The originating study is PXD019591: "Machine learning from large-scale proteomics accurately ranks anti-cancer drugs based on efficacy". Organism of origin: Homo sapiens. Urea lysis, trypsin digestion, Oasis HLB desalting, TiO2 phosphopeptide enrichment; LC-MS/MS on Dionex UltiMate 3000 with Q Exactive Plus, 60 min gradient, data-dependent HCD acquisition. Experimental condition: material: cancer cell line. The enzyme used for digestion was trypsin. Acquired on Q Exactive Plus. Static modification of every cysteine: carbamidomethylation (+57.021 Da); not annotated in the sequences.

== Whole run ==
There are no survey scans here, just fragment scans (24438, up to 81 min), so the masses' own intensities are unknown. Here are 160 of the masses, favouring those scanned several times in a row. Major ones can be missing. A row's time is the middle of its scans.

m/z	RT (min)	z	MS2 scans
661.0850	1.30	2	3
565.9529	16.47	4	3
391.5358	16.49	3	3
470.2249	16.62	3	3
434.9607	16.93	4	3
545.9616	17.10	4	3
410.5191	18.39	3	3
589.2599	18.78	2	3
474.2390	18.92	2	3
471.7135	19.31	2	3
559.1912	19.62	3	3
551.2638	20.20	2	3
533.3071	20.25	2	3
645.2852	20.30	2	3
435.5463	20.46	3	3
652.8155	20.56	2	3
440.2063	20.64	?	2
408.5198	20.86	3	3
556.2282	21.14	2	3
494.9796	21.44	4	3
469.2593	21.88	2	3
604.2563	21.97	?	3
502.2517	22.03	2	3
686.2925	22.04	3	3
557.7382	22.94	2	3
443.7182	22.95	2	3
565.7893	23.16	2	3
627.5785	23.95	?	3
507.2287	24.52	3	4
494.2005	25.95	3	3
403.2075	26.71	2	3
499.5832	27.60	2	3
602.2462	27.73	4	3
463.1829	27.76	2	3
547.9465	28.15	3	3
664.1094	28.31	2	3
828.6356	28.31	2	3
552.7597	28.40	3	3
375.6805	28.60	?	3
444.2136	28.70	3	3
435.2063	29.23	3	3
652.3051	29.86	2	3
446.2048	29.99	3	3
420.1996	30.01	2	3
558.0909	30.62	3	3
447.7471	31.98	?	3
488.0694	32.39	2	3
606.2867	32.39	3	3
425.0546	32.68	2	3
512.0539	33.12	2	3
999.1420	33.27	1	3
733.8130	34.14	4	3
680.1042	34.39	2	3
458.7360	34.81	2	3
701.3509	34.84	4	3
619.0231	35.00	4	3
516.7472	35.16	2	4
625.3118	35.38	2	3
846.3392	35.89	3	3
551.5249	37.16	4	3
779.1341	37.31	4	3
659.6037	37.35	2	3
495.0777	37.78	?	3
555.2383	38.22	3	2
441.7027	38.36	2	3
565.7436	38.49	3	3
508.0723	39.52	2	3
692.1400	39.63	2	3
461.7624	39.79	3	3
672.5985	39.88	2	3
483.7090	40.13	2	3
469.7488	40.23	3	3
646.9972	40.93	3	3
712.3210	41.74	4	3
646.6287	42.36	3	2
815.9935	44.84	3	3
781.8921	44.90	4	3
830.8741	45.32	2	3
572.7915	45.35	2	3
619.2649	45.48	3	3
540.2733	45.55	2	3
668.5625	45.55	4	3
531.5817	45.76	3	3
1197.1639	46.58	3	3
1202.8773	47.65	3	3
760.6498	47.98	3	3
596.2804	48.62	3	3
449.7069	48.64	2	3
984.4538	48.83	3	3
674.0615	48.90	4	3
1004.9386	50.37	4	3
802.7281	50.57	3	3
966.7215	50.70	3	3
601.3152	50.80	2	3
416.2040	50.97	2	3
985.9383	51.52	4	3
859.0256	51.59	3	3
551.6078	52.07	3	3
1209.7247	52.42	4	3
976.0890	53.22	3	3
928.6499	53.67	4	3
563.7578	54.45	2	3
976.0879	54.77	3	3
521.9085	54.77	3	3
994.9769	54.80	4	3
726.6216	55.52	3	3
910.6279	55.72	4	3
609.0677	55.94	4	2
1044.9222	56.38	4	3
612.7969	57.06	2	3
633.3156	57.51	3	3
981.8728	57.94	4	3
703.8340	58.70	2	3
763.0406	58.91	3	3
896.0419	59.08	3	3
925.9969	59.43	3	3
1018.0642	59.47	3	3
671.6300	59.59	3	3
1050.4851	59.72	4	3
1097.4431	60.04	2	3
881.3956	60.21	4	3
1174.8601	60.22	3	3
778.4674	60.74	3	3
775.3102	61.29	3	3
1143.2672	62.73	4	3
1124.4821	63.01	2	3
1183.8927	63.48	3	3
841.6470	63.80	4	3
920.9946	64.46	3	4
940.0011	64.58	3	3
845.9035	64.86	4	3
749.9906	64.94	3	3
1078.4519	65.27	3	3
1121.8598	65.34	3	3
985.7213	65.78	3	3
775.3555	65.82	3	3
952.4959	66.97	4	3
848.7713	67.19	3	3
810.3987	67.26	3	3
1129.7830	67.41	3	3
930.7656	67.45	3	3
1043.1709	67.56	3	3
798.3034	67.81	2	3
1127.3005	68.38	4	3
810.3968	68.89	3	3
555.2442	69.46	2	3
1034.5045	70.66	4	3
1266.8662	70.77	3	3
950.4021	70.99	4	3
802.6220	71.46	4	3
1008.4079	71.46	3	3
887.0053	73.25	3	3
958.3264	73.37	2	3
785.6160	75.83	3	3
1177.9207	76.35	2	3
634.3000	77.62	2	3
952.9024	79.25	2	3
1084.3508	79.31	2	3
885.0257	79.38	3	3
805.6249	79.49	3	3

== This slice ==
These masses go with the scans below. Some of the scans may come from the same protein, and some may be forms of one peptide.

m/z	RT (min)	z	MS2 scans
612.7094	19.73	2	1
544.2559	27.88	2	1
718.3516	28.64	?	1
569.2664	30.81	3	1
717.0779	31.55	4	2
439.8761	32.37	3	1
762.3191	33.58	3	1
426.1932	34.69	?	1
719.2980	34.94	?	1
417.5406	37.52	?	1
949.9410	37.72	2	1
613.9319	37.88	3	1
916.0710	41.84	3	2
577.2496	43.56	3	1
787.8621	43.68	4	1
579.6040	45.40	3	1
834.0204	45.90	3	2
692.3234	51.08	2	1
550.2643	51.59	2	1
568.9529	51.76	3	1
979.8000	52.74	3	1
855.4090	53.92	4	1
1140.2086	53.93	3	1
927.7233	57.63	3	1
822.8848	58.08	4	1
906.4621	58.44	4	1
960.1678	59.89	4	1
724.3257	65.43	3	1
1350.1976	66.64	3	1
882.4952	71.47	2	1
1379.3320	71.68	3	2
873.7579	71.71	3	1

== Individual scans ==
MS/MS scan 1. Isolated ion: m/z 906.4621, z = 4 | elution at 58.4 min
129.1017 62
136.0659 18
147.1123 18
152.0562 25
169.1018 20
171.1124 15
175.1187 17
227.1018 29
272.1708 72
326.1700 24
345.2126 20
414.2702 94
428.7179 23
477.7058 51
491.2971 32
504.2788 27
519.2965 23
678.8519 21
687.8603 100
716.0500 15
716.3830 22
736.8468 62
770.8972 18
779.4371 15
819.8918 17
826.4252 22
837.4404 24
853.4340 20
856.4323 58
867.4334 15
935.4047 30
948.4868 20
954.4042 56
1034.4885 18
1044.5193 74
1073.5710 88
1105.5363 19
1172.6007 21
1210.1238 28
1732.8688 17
Proposed peptide: S[Phospho]PSSKPSLAVAVDSAPEVAVKEDLETGVHLDPAVK [0.40]; or SPSSKPS[Phospho]LAVAVDSAPEVAVKEDLETGVHLDPAVK [0.10]; or SPSS[Phospho]KPSLAVAVDSAPEVAVKEDLETGVHLDPAVK [0.05]
Annotated peaks, taking the likeliest candidate: 147.1123 = y1; 414.2702 = y4; 779.4371 = y7; 1073.5710 = y20^2+; 716.0500 = y20^3+; 1210.1238 = y23^2+; 1034.4885 = b10; 1105.5363 = b11; 129.1017 = y1-18; 837.4404 = b9-98; 504.2788 = b11-98^2+; 326.1700 = PEV internal; 716.3830 = y20^3+ 13C

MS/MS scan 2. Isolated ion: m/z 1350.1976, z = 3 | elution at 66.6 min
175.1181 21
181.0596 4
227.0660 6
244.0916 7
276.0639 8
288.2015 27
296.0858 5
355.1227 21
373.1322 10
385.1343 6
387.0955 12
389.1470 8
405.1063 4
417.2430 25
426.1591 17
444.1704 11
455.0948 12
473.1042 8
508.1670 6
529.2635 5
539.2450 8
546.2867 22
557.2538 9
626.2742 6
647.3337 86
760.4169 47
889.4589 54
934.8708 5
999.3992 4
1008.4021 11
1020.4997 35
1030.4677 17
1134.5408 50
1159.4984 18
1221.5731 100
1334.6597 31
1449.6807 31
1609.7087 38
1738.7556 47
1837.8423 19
Proposed peptide: EDQALSKEEEMET[Phospho]ES[Phospho]DAEVECDLSNMEITEELR [0.98]
Annotated peaks: 175.1181 = y1; 288.2015 = y2; 417.2430 = y3; 546.2867 = y4; 647.3337 = y5; 760.4169 = y6; 889.4589 = y7; 1020.4997 = y8; 1134.5408 = y9; 1221.5731 = y10; 1334.6597 = y11; 1449.6807 = y12; 1609.7087 = y13; 1738.7556 = y14; 373.1322 = b3; 444.1704 = b4; 557.2538 = b5; 1030.4677 = b9; 1159.4984 = b10; 529.2635 = y4-17; 227.0660 = b2-18; 355.1227 = b3-18; 426.1591 = b4-18; 539.2450 = b5-18; 626.2742 = b6-18; 244.0916 = DQ internal; 276.0639 = CD internal; 387.0955 = ECD-18 internal; 389.1470 = VEC internal; 405.1063 = ECD internal

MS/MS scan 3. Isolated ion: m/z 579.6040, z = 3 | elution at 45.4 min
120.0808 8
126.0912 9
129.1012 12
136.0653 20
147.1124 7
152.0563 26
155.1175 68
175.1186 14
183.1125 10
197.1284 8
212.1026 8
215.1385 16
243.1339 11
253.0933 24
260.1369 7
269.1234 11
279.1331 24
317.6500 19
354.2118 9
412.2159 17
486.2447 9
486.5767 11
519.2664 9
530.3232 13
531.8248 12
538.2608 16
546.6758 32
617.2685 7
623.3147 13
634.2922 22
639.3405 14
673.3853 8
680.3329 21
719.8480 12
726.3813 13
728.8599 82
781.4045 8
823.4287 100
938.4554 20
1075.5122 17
Proposed peptide: S[Phospho]IPNGLHDPSSTYIR [0.99]
Annotated peaks: 175.1186 = y1; 639.3405 = y5; 726.3813 = y6; 823.4287 = y7; 412.2159 = y7^2+; 938.4554 = y8; 1075.5122 = y9; 538.2608 = y9^2+; 623.3147 = y11^2+; 680.3329 = y12^2+; 728.8599 = y13^2+; 486.2447 = y13^3+; 719.8480 = y13-18^2+; 183.1125 = b2-98; 253.0933 = a2; 212.1026 = PN internal; 269.1234 = PNG internal; 519.2664 = PNGLH internal; 634.2922 = PNGLHD internal; 486.5767 = y13^3+ 13C

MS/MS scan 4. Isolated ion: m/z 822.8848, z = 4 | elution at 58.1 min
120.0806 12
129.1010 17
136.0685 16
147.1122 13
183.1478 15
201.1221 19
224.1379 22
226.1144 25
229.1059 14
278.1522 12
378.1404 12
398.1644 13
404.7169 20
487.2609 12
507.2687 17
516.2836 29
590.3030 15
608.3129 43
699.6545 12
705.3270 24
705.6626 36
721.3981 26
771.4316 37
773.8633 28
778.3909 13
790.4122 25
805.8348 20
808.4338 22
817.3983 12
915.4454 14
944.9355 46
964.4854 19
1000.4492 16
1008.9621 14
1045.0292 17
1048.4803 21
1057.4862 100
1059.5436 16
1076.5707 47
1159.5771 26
Proposed peptide: HGVVNTLSS[Phospho]SLPQGDLESNNPFHCNILMK [0.45]; or HGVVNTLSSS[Phospho]LPQGDLESNNPFHCNILMK [0.40]
Annotated peaks, taking the likeliest candidate: 147.1122 = y1; 278.1522 = y2; 778.3909 = y6; 915.4454 = y7; 1159.5771 = y9; 944.9355 = y16^2+; 1008.9621 = y17^2+; 1057.4862 = y18^2+; 705.3270 = y18^3+; 507.2687 = b5; 608.3129 = b6; 721.3981 = b7; 808.4338 = b8; 404.7169 = b8^2+; 129.1010 = y1-18; 1000.4492 = y17-17^2+; 1048.4803 = y18-18^2+; 590.3030 = b6-18; 790.4122 = b8-18; 964.4854 = b10-98; 201.1221 = LS internal; 398.1644 = PQGD internal; 120.0806 = F immonium; 705.6626 = y18^3+ 13C

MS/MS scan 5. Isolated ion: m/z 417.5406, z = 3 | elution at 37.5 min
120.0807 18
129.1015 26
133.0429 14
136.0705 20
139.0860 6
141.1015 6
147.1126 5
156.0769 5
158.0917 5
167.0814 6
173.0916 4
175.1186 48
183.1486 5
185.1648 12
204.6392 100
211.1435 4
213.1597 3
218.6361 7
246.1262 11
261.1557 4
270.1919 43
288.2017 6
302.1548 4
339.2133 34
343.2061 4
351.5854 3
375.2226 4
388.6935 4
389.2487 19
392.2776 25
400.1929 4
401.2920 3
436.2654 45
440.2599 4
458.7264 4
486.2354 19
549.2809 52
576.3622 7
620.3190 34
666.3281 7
Proposed peptide: RLS[Phospho]PPACTLR [0.99]
Annotated peaks: 175.1186 = y1; 288.2017 = y2; 389.2487 = y3; 549.2809 = y4; 620.3190 = y5; 270.1919 = b2; 158.0917 = y1-17; 339.2133 = b3-98; 436.2654 = b4-98; 218.6361 = b4-98^2+; 133.0429 = C(cam) immonium

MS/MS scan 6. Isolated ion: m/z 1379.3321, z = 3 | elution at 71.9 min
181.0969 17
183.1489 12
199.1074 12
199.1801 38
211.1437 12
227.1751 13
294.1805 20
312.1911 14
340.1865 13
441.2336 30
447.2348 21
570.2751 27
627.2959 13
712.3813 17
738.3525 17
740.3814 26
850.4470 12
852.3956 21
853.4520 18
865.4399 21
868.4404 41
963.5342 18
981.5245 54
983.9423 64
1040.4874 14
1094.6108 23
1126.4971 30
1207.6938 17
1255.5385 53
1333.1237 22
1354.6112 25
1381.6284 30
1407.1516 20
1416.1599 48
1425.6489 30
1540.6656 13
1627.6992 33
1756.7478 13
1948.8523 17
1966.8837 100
Proposed peptide: IIPTLEEGLQLPSPTATSQLPLES[Phospho]DAVECLN[Deamidated]YQHYK [0.90]
Annotated peaks: 447.2348 = y3; 738.3525 = y5; 1126.4971 = y8; 1255.5385 = y9; 1354.6112 = y10; 1425.6489 = y11; 1540.6656 = y12; 227.1751 = b2; 853.4520 = b8; 1094.6108 = b10; 1207.6938 = b11; 1948.8523 = y16-98; 1416.1599 = y25-98^2+; 199.1801 = a2; 294.1805 = IPT-18 internal; 312.1911 = IPT internal; 340.1865 = PLE internal; 441.2336 = PTLE internal; 570.2751 = PTLEE internal; 627.2959 = PTLEEG internal

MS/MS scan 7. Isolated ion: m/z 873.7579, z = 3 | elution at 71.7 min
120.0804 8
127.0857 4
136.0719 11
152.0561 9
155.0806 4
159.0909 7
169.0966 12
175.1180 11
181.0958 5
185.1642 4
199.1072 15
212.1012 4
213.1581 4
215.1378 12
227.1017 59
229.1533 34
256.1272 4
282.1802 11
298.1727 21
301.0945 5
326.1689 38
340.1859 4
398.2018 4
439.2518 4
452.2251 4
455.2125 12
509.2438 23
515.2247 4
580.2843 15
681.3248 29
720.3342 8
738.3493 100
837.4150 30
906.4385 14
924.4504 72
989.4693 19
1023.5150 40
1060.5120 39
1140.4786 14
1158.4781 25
Proposed peptide: TLCGT[Phospho]PTYLAPEVLVSVGTAGYNR [0.85]; or TLCGTPT[Phospho]YLAPEVLVSVGTAGYNR [0.10]
Annotated peaks, taking the likeliest candidate: 175.1180 = y1; 452.2251 = y3; 509.2438 = y4; 580.2843 = y5; 681.3248 = y6; 738.3493 = y7; 837.4150 = y8; 924.4504 = y9; 1023.5150 = y10; 215.1378 = b2; 1158.4781 = b10; 720.3342 = y7-18; 906.4385 = y9-18; 515.2247 = b5-98; 989.4693 = b9-98; 1060.5120 = b10-98; 1140.4786 = b10-18; 169.0966 = AP internal; 181.0958 = PT-18 internal; 185.1642 = VL-28 internal; 199.1072 = PT internal; 213.1581 = VL internal; 227.1017 = PE internal; 282.1802 = LAP internal; 326.1689 = PEV internal; 439.2518 = PEVL internal

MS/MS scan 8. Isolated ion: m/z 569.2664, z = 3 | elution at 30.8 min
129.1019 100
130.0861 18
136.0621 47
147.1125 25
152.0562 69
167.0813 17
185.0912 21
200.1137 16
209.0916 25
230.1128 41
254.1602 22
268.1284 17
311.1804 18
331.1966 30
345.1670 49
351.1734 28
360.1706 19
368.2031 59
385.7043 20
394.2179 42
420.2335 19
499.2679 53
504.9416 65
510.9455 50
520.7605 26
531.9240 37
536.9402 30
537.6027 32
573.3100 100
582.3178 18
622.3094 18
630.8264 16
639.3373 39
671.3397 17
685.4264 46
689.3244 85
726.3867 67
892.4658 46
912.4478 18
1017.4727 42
Proposed peptide: S[Phospho]PTPVKPTEPCTPSK [0.60]; or SPT[Phospho]PVKPTEPCTPSK [0.25]
Annotated peaks, taking the likeliest candidate: 147.1125 = y1; 331.1966 = y3; 689.3244 = y6; 345.1670 = y6^2+; 1017.4727 = b9; 129.1019 = y1-18; 130.0861 = y1-17; 167.0813 = b2-98; 268.1284 = b3-98

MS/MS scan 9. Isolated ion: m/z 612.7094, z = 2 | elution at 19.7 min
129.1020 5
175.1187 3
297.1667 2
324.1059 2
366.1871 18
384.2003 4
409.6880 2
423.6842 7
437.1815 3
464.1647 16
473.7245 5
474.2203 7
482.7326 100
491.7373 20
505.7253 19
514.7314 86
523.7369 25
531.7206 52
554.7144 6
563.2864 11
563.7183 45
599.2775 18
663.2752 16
Proposed peptide: RS[Phospho]AS[Phospho]PERM[Oxidation]D [0.99]
Annotated peaks: 437.1815 = y3; 663.2752 = y5; 324.1059 = b2; 599.2775 = y5-64; 297.1667 = b3-98; 464.1647 = b4-98; 423.6842 = b7-98^2+; 563.7183 = precursor-98^2+

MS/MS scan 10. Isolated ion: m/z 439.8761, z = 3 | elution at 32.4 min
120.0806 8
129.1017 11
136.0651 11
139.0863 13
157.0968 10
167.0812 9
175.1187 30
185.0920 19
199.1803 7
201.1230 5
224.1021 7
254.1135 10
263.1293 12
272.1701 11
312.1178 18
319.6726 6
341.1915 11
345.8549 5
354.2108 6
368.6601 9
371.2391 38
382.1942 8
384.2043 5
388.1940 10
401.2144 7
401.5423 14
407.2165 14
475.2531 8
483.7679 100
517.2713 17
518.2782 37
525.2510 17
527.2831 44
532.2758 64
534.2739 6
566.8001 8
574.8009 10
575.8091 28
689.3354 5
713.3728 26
Proposed peptide: S[Phospho]PSPRPNMPVR [0.65]; or SPS[Phospho]PRPNMPVR [0.30]
Annotated peaks, taking the likeliest candidate: 175.1187 = y1; 371.2391 = y3; 713.3728 = y6; 483.7679 = y8^2+; 527.2831 = y9^2+; 575.8091 = y10^2+; 354.2108 = y3-17; 475.2531 = y8-17^2+; 518.2782 = y9-18^2+; 566.8001 = y10-18^2+; 167.0812 = b2-98; 254.1135 = b3-98; 407.2165 = precursor-98^3+; 157.0968 = PS-28 internal; 185.0920 = PS internal; 341.1915 = SPR internal

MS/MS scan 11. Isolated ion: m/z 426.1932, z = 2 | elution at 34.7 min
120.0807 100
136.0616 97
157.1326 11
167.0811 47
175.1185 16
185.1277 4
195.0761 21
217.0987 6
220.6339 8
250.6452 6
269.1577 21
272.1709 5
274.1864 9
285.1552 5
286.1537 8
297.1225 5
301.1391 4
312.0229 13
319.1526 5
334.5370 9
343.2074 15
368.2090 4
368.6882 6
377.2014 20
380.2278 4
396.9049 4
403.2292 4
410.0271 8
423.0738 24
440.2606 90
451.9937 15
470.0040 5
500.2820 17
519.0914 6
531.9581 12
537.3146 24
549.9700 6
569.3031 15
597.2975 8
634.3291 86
Proposed peptide: FS[Phospho]PPPAR [0.95]
Annotated peaks: 175.1185 = y1; 343.2074 = y3; 440.2606 = y4; 220.6339 = y4^2+; 537.3146 = y5; 269.1577 = y5^2+; 217.0987 = b2-98; 377.2014 = precursor-98^2+; 120.0807 = F immonium

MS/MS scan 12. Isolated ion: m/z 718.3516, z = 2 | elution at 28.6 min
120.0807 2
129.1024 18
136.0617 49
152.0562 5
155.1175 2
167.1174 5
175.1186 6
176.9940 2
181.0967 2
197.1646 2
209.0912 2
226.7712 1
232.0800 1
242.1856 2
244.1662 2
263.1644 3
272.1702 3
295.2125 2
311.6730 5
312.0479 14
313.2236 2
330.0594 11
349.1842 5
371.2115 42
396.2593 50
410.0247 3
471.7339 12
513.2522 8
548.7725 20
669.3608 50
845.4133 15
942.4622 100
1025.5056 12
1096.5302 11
Proposed peptide: KLAT[Phospho]PPAAQESSR [0.99]
Annotated peaks: 175.1186 = y1; 349.1842 = y3; 845.4133 = y8; 942.4622 = y9; 471.7339 = y9^2+; 242.1856 = b2; 313.2236 = b3; 1025.5056 = y10-98; 513.2522 = y10-98^2+; 1096.5302 = y11-98; 548.7725 = y11-98^2+; 295.2125 = b3-18; 396.2593 = b4-98; 669.3608 = precursor-98^2+

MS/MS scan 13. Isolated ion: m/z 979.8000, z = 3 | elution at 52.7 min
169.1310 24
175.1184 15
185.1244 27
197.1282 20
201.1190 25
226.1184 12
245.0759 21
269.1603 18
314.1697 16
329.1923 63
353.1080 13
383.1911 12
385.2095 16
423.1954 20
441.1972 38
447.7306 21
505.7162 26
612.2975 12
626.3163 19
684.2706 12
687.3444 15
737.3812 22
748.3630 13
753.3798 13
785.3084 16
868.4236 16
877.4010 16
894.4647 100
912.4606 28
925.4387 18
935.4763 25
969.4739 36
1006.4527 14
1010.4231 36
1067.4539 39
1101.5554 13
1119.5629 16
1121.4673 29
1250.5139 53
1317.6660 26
Proposed peptide: LAEAPSPAPTPSPTPVEDLGPQTSTS[Phospho]PGR [0.75]; or LAEAPSPAPTPSPTPVEDLGPQTS[Phospho]TSPGR [0.05]; or LAEAPSPAPTPSPTPVEDLGPQTST[Phospho]SPGR [0.05]
Annotated peaks, taking the likeliest candidate: 175.1184 = y1; 329.1923 = y3; 684.2706 = y6; 785.3084 = y7; 1010.4231 = y9; 505.7162 = y9^2+; 1067.4539 = y10; 314.1697 = b3; 385.2095 = b4; 737.3812 = b8; 935.4763 = b10; 1119.5629 = b12; 1317.6660 = b14; 687.3444 = y7-98; 912.4606 = y9-98; 969.4739 = y10-98; 1101.5554 = b12-18; 169.1310 = PV-28 internal; 197.1282 = PV internal; 226.1184 = PQ internal; 245.0759 = ED internal; 383.1911 = PTPS internal; 441.1972 = PVED internal

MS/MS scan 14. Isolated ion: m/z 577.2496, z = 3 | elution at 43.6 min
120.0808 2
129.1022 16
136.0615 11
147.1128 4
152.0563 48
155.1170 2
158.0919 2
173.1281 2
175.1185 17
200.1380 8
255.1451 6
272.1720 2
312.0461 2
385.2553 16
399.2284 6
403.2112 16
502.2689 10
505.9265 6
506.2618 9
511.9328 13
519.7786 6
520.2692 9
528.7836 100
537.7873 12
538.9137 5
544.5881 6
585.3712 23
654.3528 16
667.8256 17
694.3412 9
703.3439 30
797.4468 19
Proposed peptide: KAS[Phospho]FDHS[Phospho]PDSLPLR [0.90]
Annotated peaks: 175.1185 = y1; 385.2553 = y3; 585.3712 = y5; 797.4468 = y7; 399.2284 = y7^2+; 200.1380 = b2; 158.0919 = y1-17; 502.2689 = y9-98^2+; 544.5881 = precursor-98^3+; 120.0808 = F immonium

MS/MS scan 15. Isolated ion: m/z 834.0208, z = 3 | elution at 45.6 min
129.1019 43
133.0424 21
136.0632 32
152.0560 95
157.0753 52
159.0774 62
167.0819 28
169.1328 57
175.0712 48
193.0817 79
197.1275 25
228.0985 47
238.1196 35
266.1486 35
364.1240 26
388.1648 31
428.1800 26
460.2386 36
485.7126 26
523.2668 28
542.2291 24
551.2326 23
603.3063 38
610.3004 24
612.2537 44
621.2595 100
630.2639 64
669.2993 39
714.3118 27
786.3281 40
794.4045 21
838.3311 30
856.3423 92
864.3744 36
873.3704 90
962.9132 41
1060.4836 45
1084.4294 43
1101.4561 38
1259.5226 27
Proposed peptide: QGADREESPMTGVCVQQS[Phospho]PVASS [0.70]; or QGADREESPMT[Phospho]GVCVQQSPVASS [0.15]
Annotated peaks, taking the likeliest candidate: 193.0817 = y2; 460.2386 = y5; 786.3281 = b7; 873.3704 = b8; 485.7126 = b9^2+; 1101.4561 = b10; 551.2326 = b10^2+; 1259.5226 = b12; 630.2639 = b12^2+; 175.0712 = y2-18; 856.3423 = b8-17; 428.1800 = b8-18^2+; 1084.4294 = b10-17; 542.2291 = b10-18^2+; 621.2595 = b12-18^2+; 864.3744 = b16-18^2+; 159.0774 = TG internal; 169.1328 = PV-28 internal; 197.1275 = PV internal; 364.1240 = S[Phospho]PV internal; 388.1648 = CVQ internal; 133.0424 = C(cam) immonium

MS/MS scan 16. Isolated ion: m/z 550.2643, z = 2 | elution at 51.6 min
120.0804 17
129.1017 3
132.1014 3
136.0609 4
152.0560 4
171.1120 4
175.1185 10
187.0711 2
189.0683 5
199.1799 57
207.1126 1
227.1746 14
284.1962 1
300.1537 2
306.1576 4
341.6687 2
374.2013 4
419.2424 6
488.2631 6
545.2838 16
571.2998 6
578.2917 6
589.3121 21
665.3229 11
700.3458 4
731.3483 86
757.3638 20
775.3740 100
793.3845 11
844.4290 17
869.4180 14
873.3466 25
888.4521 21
Proposed peptide: ILGETS[Phospho]LMR [0.90]; or ILGET[Phospho]SLMR [0.05]
Annotated peaks, taking the likeliest candidate: 175.1185 = y1; 306.1576 = y2; 419.2424 = y3; 873.3466 = y7; 227.1746 = b2; 284.1962 = b3; 488.2631 = y4-98; 589.3121 = y5-98; 775.3740 = y7-98; 888.4521 = y8-98; 199.1799 = a2; 171.1120 = LG internal; 187.0711 = GE internal; 300.1537 = LGE internal

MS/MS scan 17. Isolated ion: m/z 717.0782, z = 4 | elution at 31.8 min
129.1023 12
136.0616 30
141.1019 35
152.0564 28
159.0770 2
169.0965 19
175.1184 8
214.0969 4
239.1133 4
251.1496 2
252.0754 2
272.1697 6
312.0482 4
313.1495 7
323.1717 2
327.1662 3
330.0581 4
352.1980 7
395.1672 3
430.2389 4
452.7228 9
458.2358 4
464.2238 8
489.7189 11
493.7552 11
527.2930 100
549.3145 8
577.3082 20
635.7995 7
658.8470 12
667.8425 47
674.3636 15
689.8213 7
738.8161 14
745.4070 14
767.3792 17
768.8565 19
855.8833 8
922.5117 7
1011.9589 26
Proposed peptide: APPQTHLPSGASSGTGSASATHGGGS[Phospho]PPGTR [0.85]
Annotated peaks: 175.1184 = y1; 430.2389 = y4; 527.2930 = y5; 738.8161 = y16^2+; 169.0965 = b2; 745.4070 = b7; 493.7552 = b10^2+; 767.3792 = b17^2+; 327.1662 = y7-98^2+; 452.7228 = y10-98^2+; 689.8213 = y16-98^2+; 768.8565 = y18-98^2+; 855.8833 = y20-98^2+; 1011.9589 = y24-98^2+; 141.1019 = a2; 159.0770 = AS internal; 239.1133 = TH internal; 251.1496 = HL internal; 313.1495 = PSGA internal; 323.1717 = PPQ internal; 352.1980 = THL internal; 464.2238 = PQTH internal; 577.3082 = PQTHL internal; 674.3636 = PPQTHL internal

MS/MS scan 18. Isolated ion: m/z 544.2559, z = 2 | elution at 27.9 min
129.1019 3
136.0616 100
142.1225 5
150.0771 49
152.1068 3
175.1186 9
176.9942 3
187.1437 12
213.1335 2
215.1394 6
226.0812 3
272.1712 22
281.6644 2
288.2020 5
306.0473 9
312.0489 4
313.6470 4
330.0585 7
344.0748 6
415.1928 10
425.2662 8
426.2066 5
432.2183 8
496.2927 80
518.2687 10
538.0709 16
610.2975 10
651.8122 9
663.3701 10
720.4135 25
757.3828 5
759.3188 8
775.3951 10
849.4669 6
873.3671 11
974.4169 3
Proposed peptide: not identified

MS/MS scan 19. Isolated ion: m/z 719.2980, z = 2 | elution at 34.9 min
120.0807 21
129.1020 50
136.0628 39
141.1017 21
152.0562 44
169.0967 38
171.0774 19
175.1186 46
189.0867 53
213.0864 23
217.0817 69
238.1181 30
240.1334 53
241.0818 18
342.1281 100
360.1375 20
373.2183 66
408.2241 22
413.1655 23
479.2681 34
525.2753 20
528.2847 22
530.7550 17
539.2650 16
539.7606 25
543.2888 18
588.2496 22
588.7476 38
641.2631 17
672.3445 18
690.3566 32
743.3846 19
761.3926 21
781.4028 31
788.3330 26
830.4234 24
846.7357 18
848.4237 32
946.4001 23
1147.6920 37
Proposed peptide: SESSTSAFST[Phospho]PTR [0.70]; or SESSTSAFS[Phospho]TPTR [0.30]
Annotated peaks, taking the likeliest candidate: 175.1186 = y1; 373.2183 = y3; 641.2631 = y5; 788.3330 = y6; 946.4001 = y8; 217.0817 = b2; 543.2888 = y5-98; 690.3566 = y6-98; 761.3926 = y7-98; 848.4237 = y8-98; 189.0867 = a2; 120.0807 = F immonium

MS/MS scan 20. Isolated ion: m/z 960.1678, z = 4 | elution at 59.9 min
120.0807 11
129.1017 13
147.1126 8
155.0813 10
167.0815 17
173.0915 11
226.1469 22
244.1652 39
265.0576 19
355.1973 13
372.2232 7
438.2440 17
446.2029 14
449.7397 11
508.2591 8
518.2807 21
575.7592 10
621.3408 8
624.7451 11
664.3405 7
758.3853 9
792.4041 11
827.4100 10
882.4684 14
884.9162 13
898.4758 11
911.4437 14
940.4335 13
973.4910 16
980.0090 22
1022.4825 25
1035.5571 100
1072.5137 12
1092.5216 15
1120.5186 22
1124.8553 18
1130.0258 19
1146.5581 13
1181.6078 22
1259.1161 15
Proposed peptide: EAPS[Phospho]PLMIHS[Phospho]PQMSQFQSLTHQS[Phospho]PPQQNVQPK [0.70]; or EAPS[Phospho]PLMIHS[Phospho]PQMSQFQSLT[Phospho]HQSPPQQNVQPK [0.10]; or EAPS[Phospho]PLMIHS[Phospho]PQMSQFQS[Phospho]LTHQSPPQQNVQPK [0.10]
Annotated peaks, taking the likeliest candidate: 147.1126 = y1; 244.1652 = y2; 372.2232 = y3; 1035.5571 = y9; 518.2807 = y9^2+; 884.9162 = y15^2+; 1022.4825 = y17^2+; 1130.0258 = y19^2+; 129.1017 = y1-18; 355.1973 = y3-17; 940.4335 = y16-17^2+; 973.4910 = y17-98^2+; 1146.5581 = y20-98^2+; 1259.1161 = y22-98^2+; 173.0915 = a2; 265.0576 = PS[Phospho] internal; 664.3405 = PPQQNV internal; 120.0807 = F immonium

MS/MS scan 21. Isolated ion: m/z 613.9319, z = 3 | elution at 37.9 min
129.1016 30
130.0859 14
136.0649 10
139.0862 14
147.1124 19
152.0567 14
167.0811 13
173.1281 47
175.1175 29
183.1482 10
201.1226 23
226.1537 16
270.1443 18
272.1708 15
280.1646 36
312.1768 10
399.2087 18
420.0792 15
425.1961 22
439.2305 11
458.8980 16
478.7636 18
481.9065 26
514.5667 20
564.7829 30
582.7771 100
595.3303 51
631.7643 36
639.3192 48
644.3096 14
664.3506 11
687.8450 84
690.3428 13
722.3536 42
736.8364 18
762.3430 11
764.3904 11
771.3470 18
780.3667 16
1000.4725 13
Proposed peptide: SLS[Phospho]PLGGRDDS[Phospho]PVSHR [0.99]
Annotated peaks: 175.1175 = y1; 312.1768 = y2; 399.2087 = y3; 595.3303 = y5; 631.7643 = y11^2+; 736.8364 = y13^2+; 201.1226 = b2; 664.3506 = y6-98; 582.7771 = y11-98^2+; 639.3192 = y12-98^2+; 687.8450 = y13-98^2+; 771.3470 = y14-98^2+; 270.1443 = b3-98; 173.1281 = a2

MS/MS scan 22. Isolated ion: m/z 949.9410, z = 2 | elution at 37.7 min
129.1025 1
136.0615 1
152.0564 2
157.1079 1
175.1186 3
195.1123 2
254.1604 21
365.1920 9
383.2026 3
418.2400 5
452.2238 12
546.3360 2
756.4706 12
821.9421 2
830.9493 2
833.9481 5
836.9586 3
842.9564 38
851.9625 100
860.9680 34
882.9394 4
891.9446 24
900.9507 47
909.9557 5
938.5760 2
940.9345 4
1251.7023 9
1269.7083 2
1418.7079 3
Proposed peptide: RPES[Phospho]PSEIS[Phospho]PIKGSVR [0.95]
Annotated peaks: 175.1186 = y1; 418.2400 = y4; 546.3360 = y5; 756.4706 = y7; 254.1604 = b2; 383.2026 = b3; 157.1079 = y1-18; 938.5760 = y9-98; 1251.7023 = y12-98; 1418.7079 = y13-98; 365.1920 = b3-18; 452.2238 = b4-98; 900.9507 = precursor-98^2+; 940.9345 = precursor-18^2+

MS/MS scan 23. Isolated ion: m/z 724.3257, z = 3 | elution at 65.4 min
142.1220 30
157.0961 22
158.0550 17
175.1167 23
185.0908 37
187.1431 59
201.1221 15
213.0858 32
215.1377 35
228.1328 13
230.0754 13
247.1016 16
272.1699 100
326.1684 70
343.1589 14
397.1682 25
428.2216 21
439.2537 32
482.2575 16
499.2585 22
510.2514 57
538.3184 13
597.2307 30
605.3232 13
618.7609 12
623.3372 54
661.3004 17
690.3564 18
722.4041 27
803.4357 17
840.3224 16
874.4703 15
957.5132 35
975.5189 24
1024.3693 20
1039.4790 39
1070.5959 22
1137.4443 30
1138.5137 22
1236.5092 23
Proposed peptide: LTPSPDIIVLS[Phospho]DNEASS[Phospho]PR [0.90]; or LTPSPDIIVLS[Phospho]DNEAS[Phospho]SPR [0.05]
Annotated peaks, taking the likeliest candidate: 175.1167 = y1; 272.1699 = y2; 597.2307 = y5; 840.3224 = y7; 215.1377 = b2; 428.2216 = y4-98; 499.2585 = y5-98; 1024.3693 = y9-98; 1137.4443 = y10-98; 1236.5092 = y11-98; 618.7609 = y11-98^2+; 187.1431 = a2; 326.1684 = PDI internal; 397.1682 = PSPD internal; 439.2537 = PDII internal; 510.2514 = PSPDI internal; 538.3184 = PDIIV internal; 623.3372 = PSPDII internal

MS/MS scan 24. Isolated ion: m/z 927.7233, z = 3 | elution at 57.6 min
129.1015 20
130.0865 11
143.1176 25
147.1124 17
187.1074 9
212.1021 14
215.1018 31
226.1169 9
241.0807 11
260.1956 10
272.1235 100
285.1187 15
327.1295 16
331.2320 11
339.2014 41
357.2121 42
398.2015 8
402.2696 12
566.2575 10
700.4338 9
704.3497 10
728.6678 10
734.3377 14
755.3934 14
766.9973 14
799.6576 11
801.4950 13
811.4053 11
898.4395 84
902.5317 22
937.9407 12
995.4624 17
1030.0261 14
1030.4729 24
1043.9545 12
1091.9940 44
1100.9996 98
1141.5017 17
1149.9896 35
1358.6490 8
Proposed peptide: VDGIPNDS[Phospho]S[Phospho]DSEMEDKTTANLAALK [0.70]; or VDGIPNDSS[Phospho]DS[Phospho]EMEDKTTANLAALK [0.10]; or VDGIPNDS[Phospho]SDS[Phospho]EMEDKTTANLAALK [0.10]
Annotated peaks, taking the likeliest candidate: 147.1124 = y1; 260.1956 = y2; 331.2320 = y3; 402.2696 = y4; 700.4338 = y7; 902.5317 = y9; 811.4053 = y15^2+; 215.1018 = b2; 272.1235 = b3; 129.1015 = y1-18; 130.0865 = y1-17; 1149.9896 = y21-98^2+; 187.1074 = a2; 327.1295 = PND internal

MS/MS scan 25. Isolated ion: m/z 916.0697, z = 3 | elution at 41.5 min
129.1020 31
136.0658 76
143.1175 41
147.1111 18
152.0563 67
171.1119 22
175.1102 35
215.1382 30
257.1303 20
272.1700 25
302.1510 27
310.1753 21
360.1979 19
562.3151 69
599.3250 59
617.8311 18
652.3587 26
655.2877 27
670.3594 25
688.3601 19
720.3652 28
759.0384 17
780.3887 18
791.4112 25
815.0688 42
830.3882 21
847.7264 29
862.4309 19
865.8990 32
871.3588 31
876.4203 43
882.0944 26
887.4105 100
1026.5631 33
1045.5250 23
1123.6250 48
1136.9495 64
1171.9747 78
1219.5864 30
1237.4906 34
Proposed peptide: SAAGSPPAVAAAGS[Phospho]GN[Deamidated]GAGGGGGVGCAPAAGAGR [0.30]; or SAAGS[Phospho]PPAVAAAGSGNGAGGGGGVGCAPAAGAGR via the M+1 peak [0.20]; or S[Phospho]AAGSPPAVAAAGSGNGAGGGGGVGCAPAAGAGR via the M+1 peak [0.10]
Annotated peaks, taking the likeliest candidate: 360.1979 = y4; 599.3250 = y7; 670.3594 = y8; 830.3882 = y9; 887.4105 = y10; 720.3652 = b9-18; 862.4309 = b11-18

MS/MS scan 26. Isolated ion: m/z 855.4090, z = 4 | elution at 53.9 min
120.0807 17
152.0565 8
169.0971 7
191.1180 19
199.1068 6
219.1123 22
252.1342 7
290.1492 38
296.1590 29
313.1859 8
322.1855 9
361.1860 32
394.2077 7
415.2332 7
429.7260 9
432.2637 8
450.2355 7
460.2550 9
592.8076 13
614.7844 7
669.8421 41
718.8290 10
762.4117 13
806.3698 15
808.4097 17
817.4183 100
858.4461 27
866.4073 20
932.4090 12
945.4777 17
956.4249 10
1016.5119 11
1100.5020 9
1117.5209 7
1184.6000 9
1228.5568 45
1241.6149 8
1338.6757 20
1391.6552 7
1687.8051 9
Proposed peptide: AFAAVPTSHPPEDAPAQPPTPGPAASPEQLS[Phospho]FR [0.90]
Annotated peaks: 322.1855 = y2; 956.4249 = y7; 718.8290 = y13^2+; 866.4073 = y16^2+; 219.1123 = b2; 290.1492 = b3; 361.1860 = b4; 460.2550 = b5; 1391.6552 = b14; 1687.8051 = b17; 858.4461 = y7-98; 429.7260 = y7-98^2+; 945.4777 = y8-98; 1016.5119 = y9-98; 1184.6000 = y11-98; 592.8076 = y11-98^2+; 1241.6149 = y12-98; 1338.6757 = y13-98; 669.8421 = y13-98^2+; 817.4183 = y16-98^2+; 191.1180 = a2; 169.0971 = AP internal; 199.1068 = PT internal; 252.1342 = PGP internal; 296.1590 = PPT internal; 394.2077 = PAQP internal; 450.2355 = PPTPG internal; 120.0807 = F immonium

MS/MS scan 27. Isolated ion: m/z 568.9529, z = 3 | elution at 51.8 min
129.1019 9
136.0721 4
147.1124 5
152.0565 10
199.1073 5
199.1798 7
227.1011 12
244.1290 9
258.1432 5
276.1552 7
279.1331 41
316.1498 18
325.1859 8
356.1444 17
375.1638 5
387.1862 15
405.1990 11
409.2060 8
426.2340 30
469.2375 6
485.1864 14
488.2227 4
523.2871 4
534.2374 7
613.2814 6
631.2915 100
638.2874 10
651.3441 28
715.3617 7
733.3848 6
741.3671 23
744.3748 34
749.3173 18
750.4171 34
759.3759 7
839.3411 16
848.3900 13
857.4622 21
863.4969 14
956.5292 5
Proposed peptide: KDS[Phospho]IPQVLLPEEEK [0.99]
Annotated peaks: 147.1124 = y1; 276.1552 = y2; 405.1990 = y3; 534.2374 = y4; 631.2915 = y5; 316.1498 = y5^2+; 744.3748 = y6; 857.4622 = y7; 956.5292 = y8; 244.1290 = b2; 749.3173 = b6; 375.1638 = b6^2+; 848.3900 = b7; 129.1019 = y1-18; 258.1432 = y2-18; 387.1862 = y3-18; 613.2814 = y5-18; 227.1011 = b2-17; 426.2340 = b4-98; 523.2871 = b5-98; 651.3441 = b6-98; 750.4171 = b7-98; 863.4969 = b8-98; 325.1859 = PQV internal; 356.1444 = PEE internal; 485.1864 = PEEE internal

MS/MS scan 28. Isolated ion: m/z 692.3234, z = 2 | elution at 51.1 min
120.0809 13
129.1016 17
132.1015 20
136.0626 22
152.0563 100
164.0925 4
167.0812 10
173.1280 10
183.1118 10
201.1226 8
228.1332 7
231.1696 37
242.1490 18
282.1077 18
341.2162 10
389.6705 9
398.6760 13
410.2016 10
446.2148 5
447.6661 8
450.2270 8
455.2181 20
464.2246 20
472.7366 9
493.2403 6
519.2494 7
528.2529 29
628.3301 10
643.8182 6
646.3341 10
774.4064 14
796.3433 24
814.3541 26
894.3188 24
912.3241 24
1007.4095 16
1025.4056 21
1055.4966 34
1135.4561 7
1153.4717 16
Proposed peptide: S[Phospho]PDKTESSLQVI [0.90]
Annotated peaks: 132.1015 = y1; 231.1696 = y2; 912.3241 = b8; 1025.4056 = b9; 1153.4717 = b10; 341.2162 = y3-18; 167.0812 = b2-98; 282.1077 = b3-98; 410.2016 = b4-98; 814.3541 = b8-98; 894.3188 = b8-18; 447.6661 = b8-18^2+; 1007.4095 = b9-18; 464.2246 = b9-98^2+; 1055.4966 = b10-98; 1135.4561 = b10-18; 528.2529 = b10-98^2+; 173.1280 = SL-28 internal; 183.1118 = SL-18 internal; 201.1226 = SL internal; 228.1332 = QV internal; 242.1490 = LQ internal

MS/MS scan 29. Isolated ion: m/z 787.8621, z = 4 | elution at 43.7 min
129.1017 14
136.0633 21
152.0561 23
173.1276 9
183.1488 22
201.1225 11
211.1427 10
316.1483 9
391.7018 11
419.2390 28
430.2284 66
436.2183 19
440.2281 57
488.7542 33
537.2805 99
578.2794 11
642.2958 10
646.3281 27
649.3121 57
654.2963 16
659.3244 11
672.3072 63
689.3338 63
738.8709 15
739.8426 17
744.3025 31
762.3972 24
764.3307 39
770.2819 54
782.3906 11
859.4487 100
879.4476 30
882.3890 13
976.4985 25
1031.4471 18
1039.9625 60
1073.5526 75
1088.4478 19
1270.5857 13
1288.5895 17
Proposed peptide: LSDVDANTAIKHEEQS[Phospho]NEDIPIAEQSSK [0.55]; or LSDVDANT[Phospho]AIKHEEQSNEDIPIAEQSSK [0.30]
Annotated peaks, taking the likeliest candidate: 578.2794 = y5; 649.3121 = y6; 762.3972 = y7; 859.4487 = y8; 430.2284 = y8^2+; 201.1225 = b2; 316.1483 = b3; 1031.4471 = b18^2+; 129.1017 = y1-18; 689.3338 = b13-17^2+; 1039.9625 = b19-98^2+; 173.1276 = a2

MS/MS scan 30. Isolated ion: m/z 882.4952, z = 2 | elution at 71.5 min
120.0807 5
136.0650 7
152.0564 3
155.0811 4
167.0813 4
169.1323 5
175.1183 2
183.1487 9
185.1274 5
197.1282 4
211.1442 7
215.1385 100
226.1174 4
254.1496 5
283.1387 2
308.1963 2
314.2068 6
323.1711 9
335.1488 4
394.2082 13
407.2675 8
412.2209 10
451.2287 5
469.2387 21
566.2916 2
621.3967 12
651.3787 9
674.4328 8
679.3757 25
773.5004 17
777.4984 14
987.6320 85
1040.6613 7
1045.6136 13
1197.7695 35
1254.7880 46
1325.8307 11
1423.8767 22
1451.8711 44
Proposed peptide: ALS[Phospho]SAGPIPIRPPIVPV [0.85]; or ALSS[Phospho]AGPIPIRPPIVPV [0.15]
Annotated peaks, taking the likeliest candidate: 215.1385 = y2; 314.2068 = y3; 621.3967 = y6; 777.4984 = y7; 987.6320 = y9; 1197.7695 = y11; 1254.7880 = y12; 1325.8307 = y13; 185.1274 = b2; 197.1282 = y2-18; 254.1496 = b3-98; 412.2209 = b5-98; 469.2387 = b6-98; 566.2916 = b7-98; 679.3757 = b8-98; 1045.6136 = b11-98; 1451.8711 = b15-98; 155.0811 = GP internal; 183.1487 = PI-28 internal; 211.1442 = PI internal; 226.1174 = AGP internal; 308.1963 = PIP internal; 407.2675 = PPIV internal; 674.4328 = PIPIRP internal

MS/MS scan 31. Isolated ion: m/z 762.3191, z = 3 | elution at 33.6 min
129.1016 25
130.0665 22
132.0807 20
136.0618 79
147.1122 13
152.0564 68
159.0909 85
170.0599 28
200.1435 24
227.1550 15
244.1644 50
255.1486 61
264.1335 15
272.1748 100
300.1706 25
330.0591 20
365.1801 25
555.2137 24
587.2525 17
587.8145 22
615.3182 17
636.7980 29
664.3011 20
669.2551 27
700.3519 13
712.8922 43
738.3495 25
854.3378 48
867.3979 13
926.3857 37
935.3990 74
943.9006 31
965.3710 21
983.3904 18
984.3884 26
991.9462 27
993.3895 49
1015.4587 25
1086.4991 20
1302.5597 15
Proposed peptide: WLNSGRGDEASEEGQNGSS[Phospho]PK [0.75]; or WLNSGRGDEASEEGQNGS[Phospho]SPK [0.15]
Annotated peaks, taking the likeliest candidate: 147.1122 = y1; 244.1644 = y2; 555.2137 = y5; 669.2551 = y6; 854.3378 = y8; 983.3904 = y9; 993.3895 = y19^2+; 300.1706 = b2; 1015.4587 = b9; 1086.4991 = b10; 1302.5597 = b12; 129.1016 = y1-18; 965.3710 = y9-18; 984.3884 = y19-18^2+; 272.1748 = a2; 159.0909 = W immonium

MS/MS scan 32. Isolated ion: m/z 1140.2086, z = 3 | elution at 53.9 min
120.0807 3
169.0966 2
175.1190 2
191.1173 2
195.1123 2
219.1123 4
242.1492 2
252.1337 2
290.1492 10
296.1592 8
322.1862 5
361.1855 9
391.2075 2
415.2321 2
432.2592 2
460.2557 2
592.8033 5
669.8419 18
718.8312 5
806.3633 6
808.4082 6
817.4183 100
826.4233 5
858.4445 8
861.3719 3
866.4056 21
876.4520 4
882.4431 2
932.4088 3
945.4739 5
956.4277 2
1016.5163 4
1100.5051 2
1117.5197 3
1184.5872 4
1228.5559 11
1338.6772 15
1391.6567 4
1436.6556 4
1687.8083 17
Same neutral mass as scan 26, at another charge and at about the same time. The peaks in common include scan 26's b4, b5, b14, b17, y2, y7, y13^2+ and y16^2+.
Proposed peptide: AFAAVPTSHPPEDAPAQPPTPGPAASPEQLS[Phospho]FR [0.55]; or AFAAVPTSHPPEDAPAQPPTPGPAAS[Phospho]PEQLSFR [0.35]
Annotated peaks, taking the likeliest candidate: 175.1190 = y1; 322.1862 = y2; 956.4277 = y7; 1436.6556 = y13; 718.8312 = y13^2+; 866.4056 = y16^2+; 219.1123 = b2; 290.1492 = b3; 361.1855 = b4; 460.2557 = b5; 882.4431 = b9; 1391.6567 = b14; 1687.8083 = b17; 391.2075 = y3-98; 858.4445 = y7-98; 945.4739 = y8-98; 1016.5163 = y9-98; 592.8033 = y11-98^2+; 1338.6772 = y13-98; 669.8419 = y13-98^2+; 817.4183 = y16-98^2+; 191.1173 = a2; 432.2592 = a5; 169.0966 = AP internal; 195.1123 = PP internal; 242.1492 = QL internal; 252.1337 = PGP internal; 296.1592 = PPT internal; 120.0807 = F immonium

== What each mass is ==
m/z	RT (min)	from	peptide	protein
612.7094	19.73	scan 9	RS[Phospho]AS[Phospho]PERM[Oxidation]D	SRSF7
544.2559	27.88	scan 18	unknown	-
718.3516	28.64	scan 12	KLAT[Phospho]PPAAQESSR	RAD54L2
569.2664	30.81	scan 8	S[Phospho]PTPVKPTEPCTPSK (site uncertain)	BCORL1
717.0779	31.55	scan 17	APPQTHLPSGASSGTGSASATHGGGS[Phospho]PPGTR	BAG6
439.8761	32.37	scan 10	S[Phospho]PSPRPNMPVR (site uncertain)	YTHDC2
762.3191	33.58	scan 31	WLNSGRGDEASEEGQNGSS[Phospho]PK (site uncertain)	ADD1
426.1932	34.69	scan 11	FS[Phospho]PPPAR	MSX1
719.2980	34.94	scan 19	SESSTSAFST[Phospho]PTR (site uncertain)	PHIP
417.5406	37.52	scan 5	RLS[Phospho]PPACTLR	MSX1
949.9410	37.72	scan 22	RPES[Phospho]PSEIS[Phospho]PIKGSVR	WAPL
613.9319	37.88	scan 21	SLS[Phospho]PLGGRDDS[Phospho]PVSHR	CDK13
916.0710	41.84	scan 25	SAAGSPPAVAAAGS[Phospho]GN[Deamidated]GAGGGGGVGCAPAAGAGR (only a guess)	GLCCI1, if the peptide is right
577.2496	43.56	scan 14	KAS[Phospho]FDHS[Phospho]PDSLPLR	KDM1B
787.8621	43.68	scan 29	LSDVDANTAIKHEEQS[Phospho]NEDIPIAEQSSK (site uncertain)	TP53BP1
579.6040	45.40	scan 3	S[Phospho]IPNGLHDPSSTYIR	CCDC85C
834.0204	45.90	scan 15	QGADREESPMTGVCVQQS[Phospho]PVASS (site uncertain)	DYRK1A
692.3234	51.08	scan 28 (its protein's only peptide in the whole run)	S[Phospho]PDKTESSLQVI	ZNF292 (rests on one peptide)
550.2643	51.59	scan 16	ILGETS[Phospho]LMR (site uncertain)	CHEK2
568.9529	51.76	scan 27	KDS[Phospho]IPQVLLPEEEK	ARHGEF6
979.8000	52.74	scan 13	LAEAPSPAPTPSPTPVEDLGPQTSTS[Phospho]PGR (site uncertain)	SCRIB
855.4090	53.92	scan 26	AFAAVPTSHPPEDAPAQPPTPGPAASPEQLS[Phospho]FR	SCRIB
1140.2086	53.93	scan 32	AFAAVPTSHPPEDAPAQPPTPGPAASPEQLS[Phospho]FR (site uncertain)	SCRIB
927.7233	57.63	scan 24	VDGIPNDS[Phospho]S[Phospho]DSEMEDKTTANLAALK (site uncertain)	YTHDC2
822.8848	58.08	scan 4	HGVVNTLSS[Phospho]SLPQGDLESNNPFHCNILMK (site uncertain)	TRPM7
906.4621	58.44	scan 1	S[Phospho]PSSKPSLAVAVDSAPEVAVKEDLETGVHLDPAVK (only a guess)	CDC40, if the peptide is right
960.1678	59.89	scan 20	EAPS[Phospho]PLMIHS[Phospho]PQMSQFQSLTHQS[Phospho]PPQQNVQPK (site uncertain)	BRD4
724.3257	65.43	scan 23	LTPSPDIIVLS[Phospho]DNEASS[Phospho]PR (site uncertain)	GATAD2B
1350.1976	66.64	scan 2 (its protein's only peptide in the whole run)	EDQALSKEEEMET[Phospho]ES[Phospho]DAEVECDLSNMEITEELR	GEMIN8 (rests on one peptide)
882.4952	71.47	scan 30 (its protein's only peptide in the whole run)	ALS[Phospho]SAGPIPIRPPIVPV (site uncertain)	MTSS2 (rests on one peptide)
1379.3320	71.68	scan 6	IIPTLEEGLQLPSPTATSQLPLES[Phospho]DAVECLN[Deamidated]YQHYK	HNRNPK
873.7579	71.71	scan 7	TLCGT[Phospho]PTYLAPEVLVSVGTAGYNR (site uncertain)	CHEK2

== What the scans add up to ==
- Scans 5 and 11: 2 peptides of Homeobox protein MSX-1 (MSX1, P28360). These scans cover residues 151-167 of its 303 residues.
- Scans 7 and 16: 2 peptides of Serine/threonine-protein kinase Chk2 (CHEK2, O96017). These scans cover residues 374-406 of its 543 residues.
- Scans 10 and 24: 2 peptides of 3'-5' RNA helicase YTHDC2 (YTHDC2, Q9H6S0). These scans cover residues 1082-1106 and 1279-1289 of its 1430 residues.
- Scans 13, 26 and 32: 2 peptides of Protein scribble homolog (SCRIB, Q14160). These scans cover residues 1323-1355 and 1536-1564 of its 1655 residues.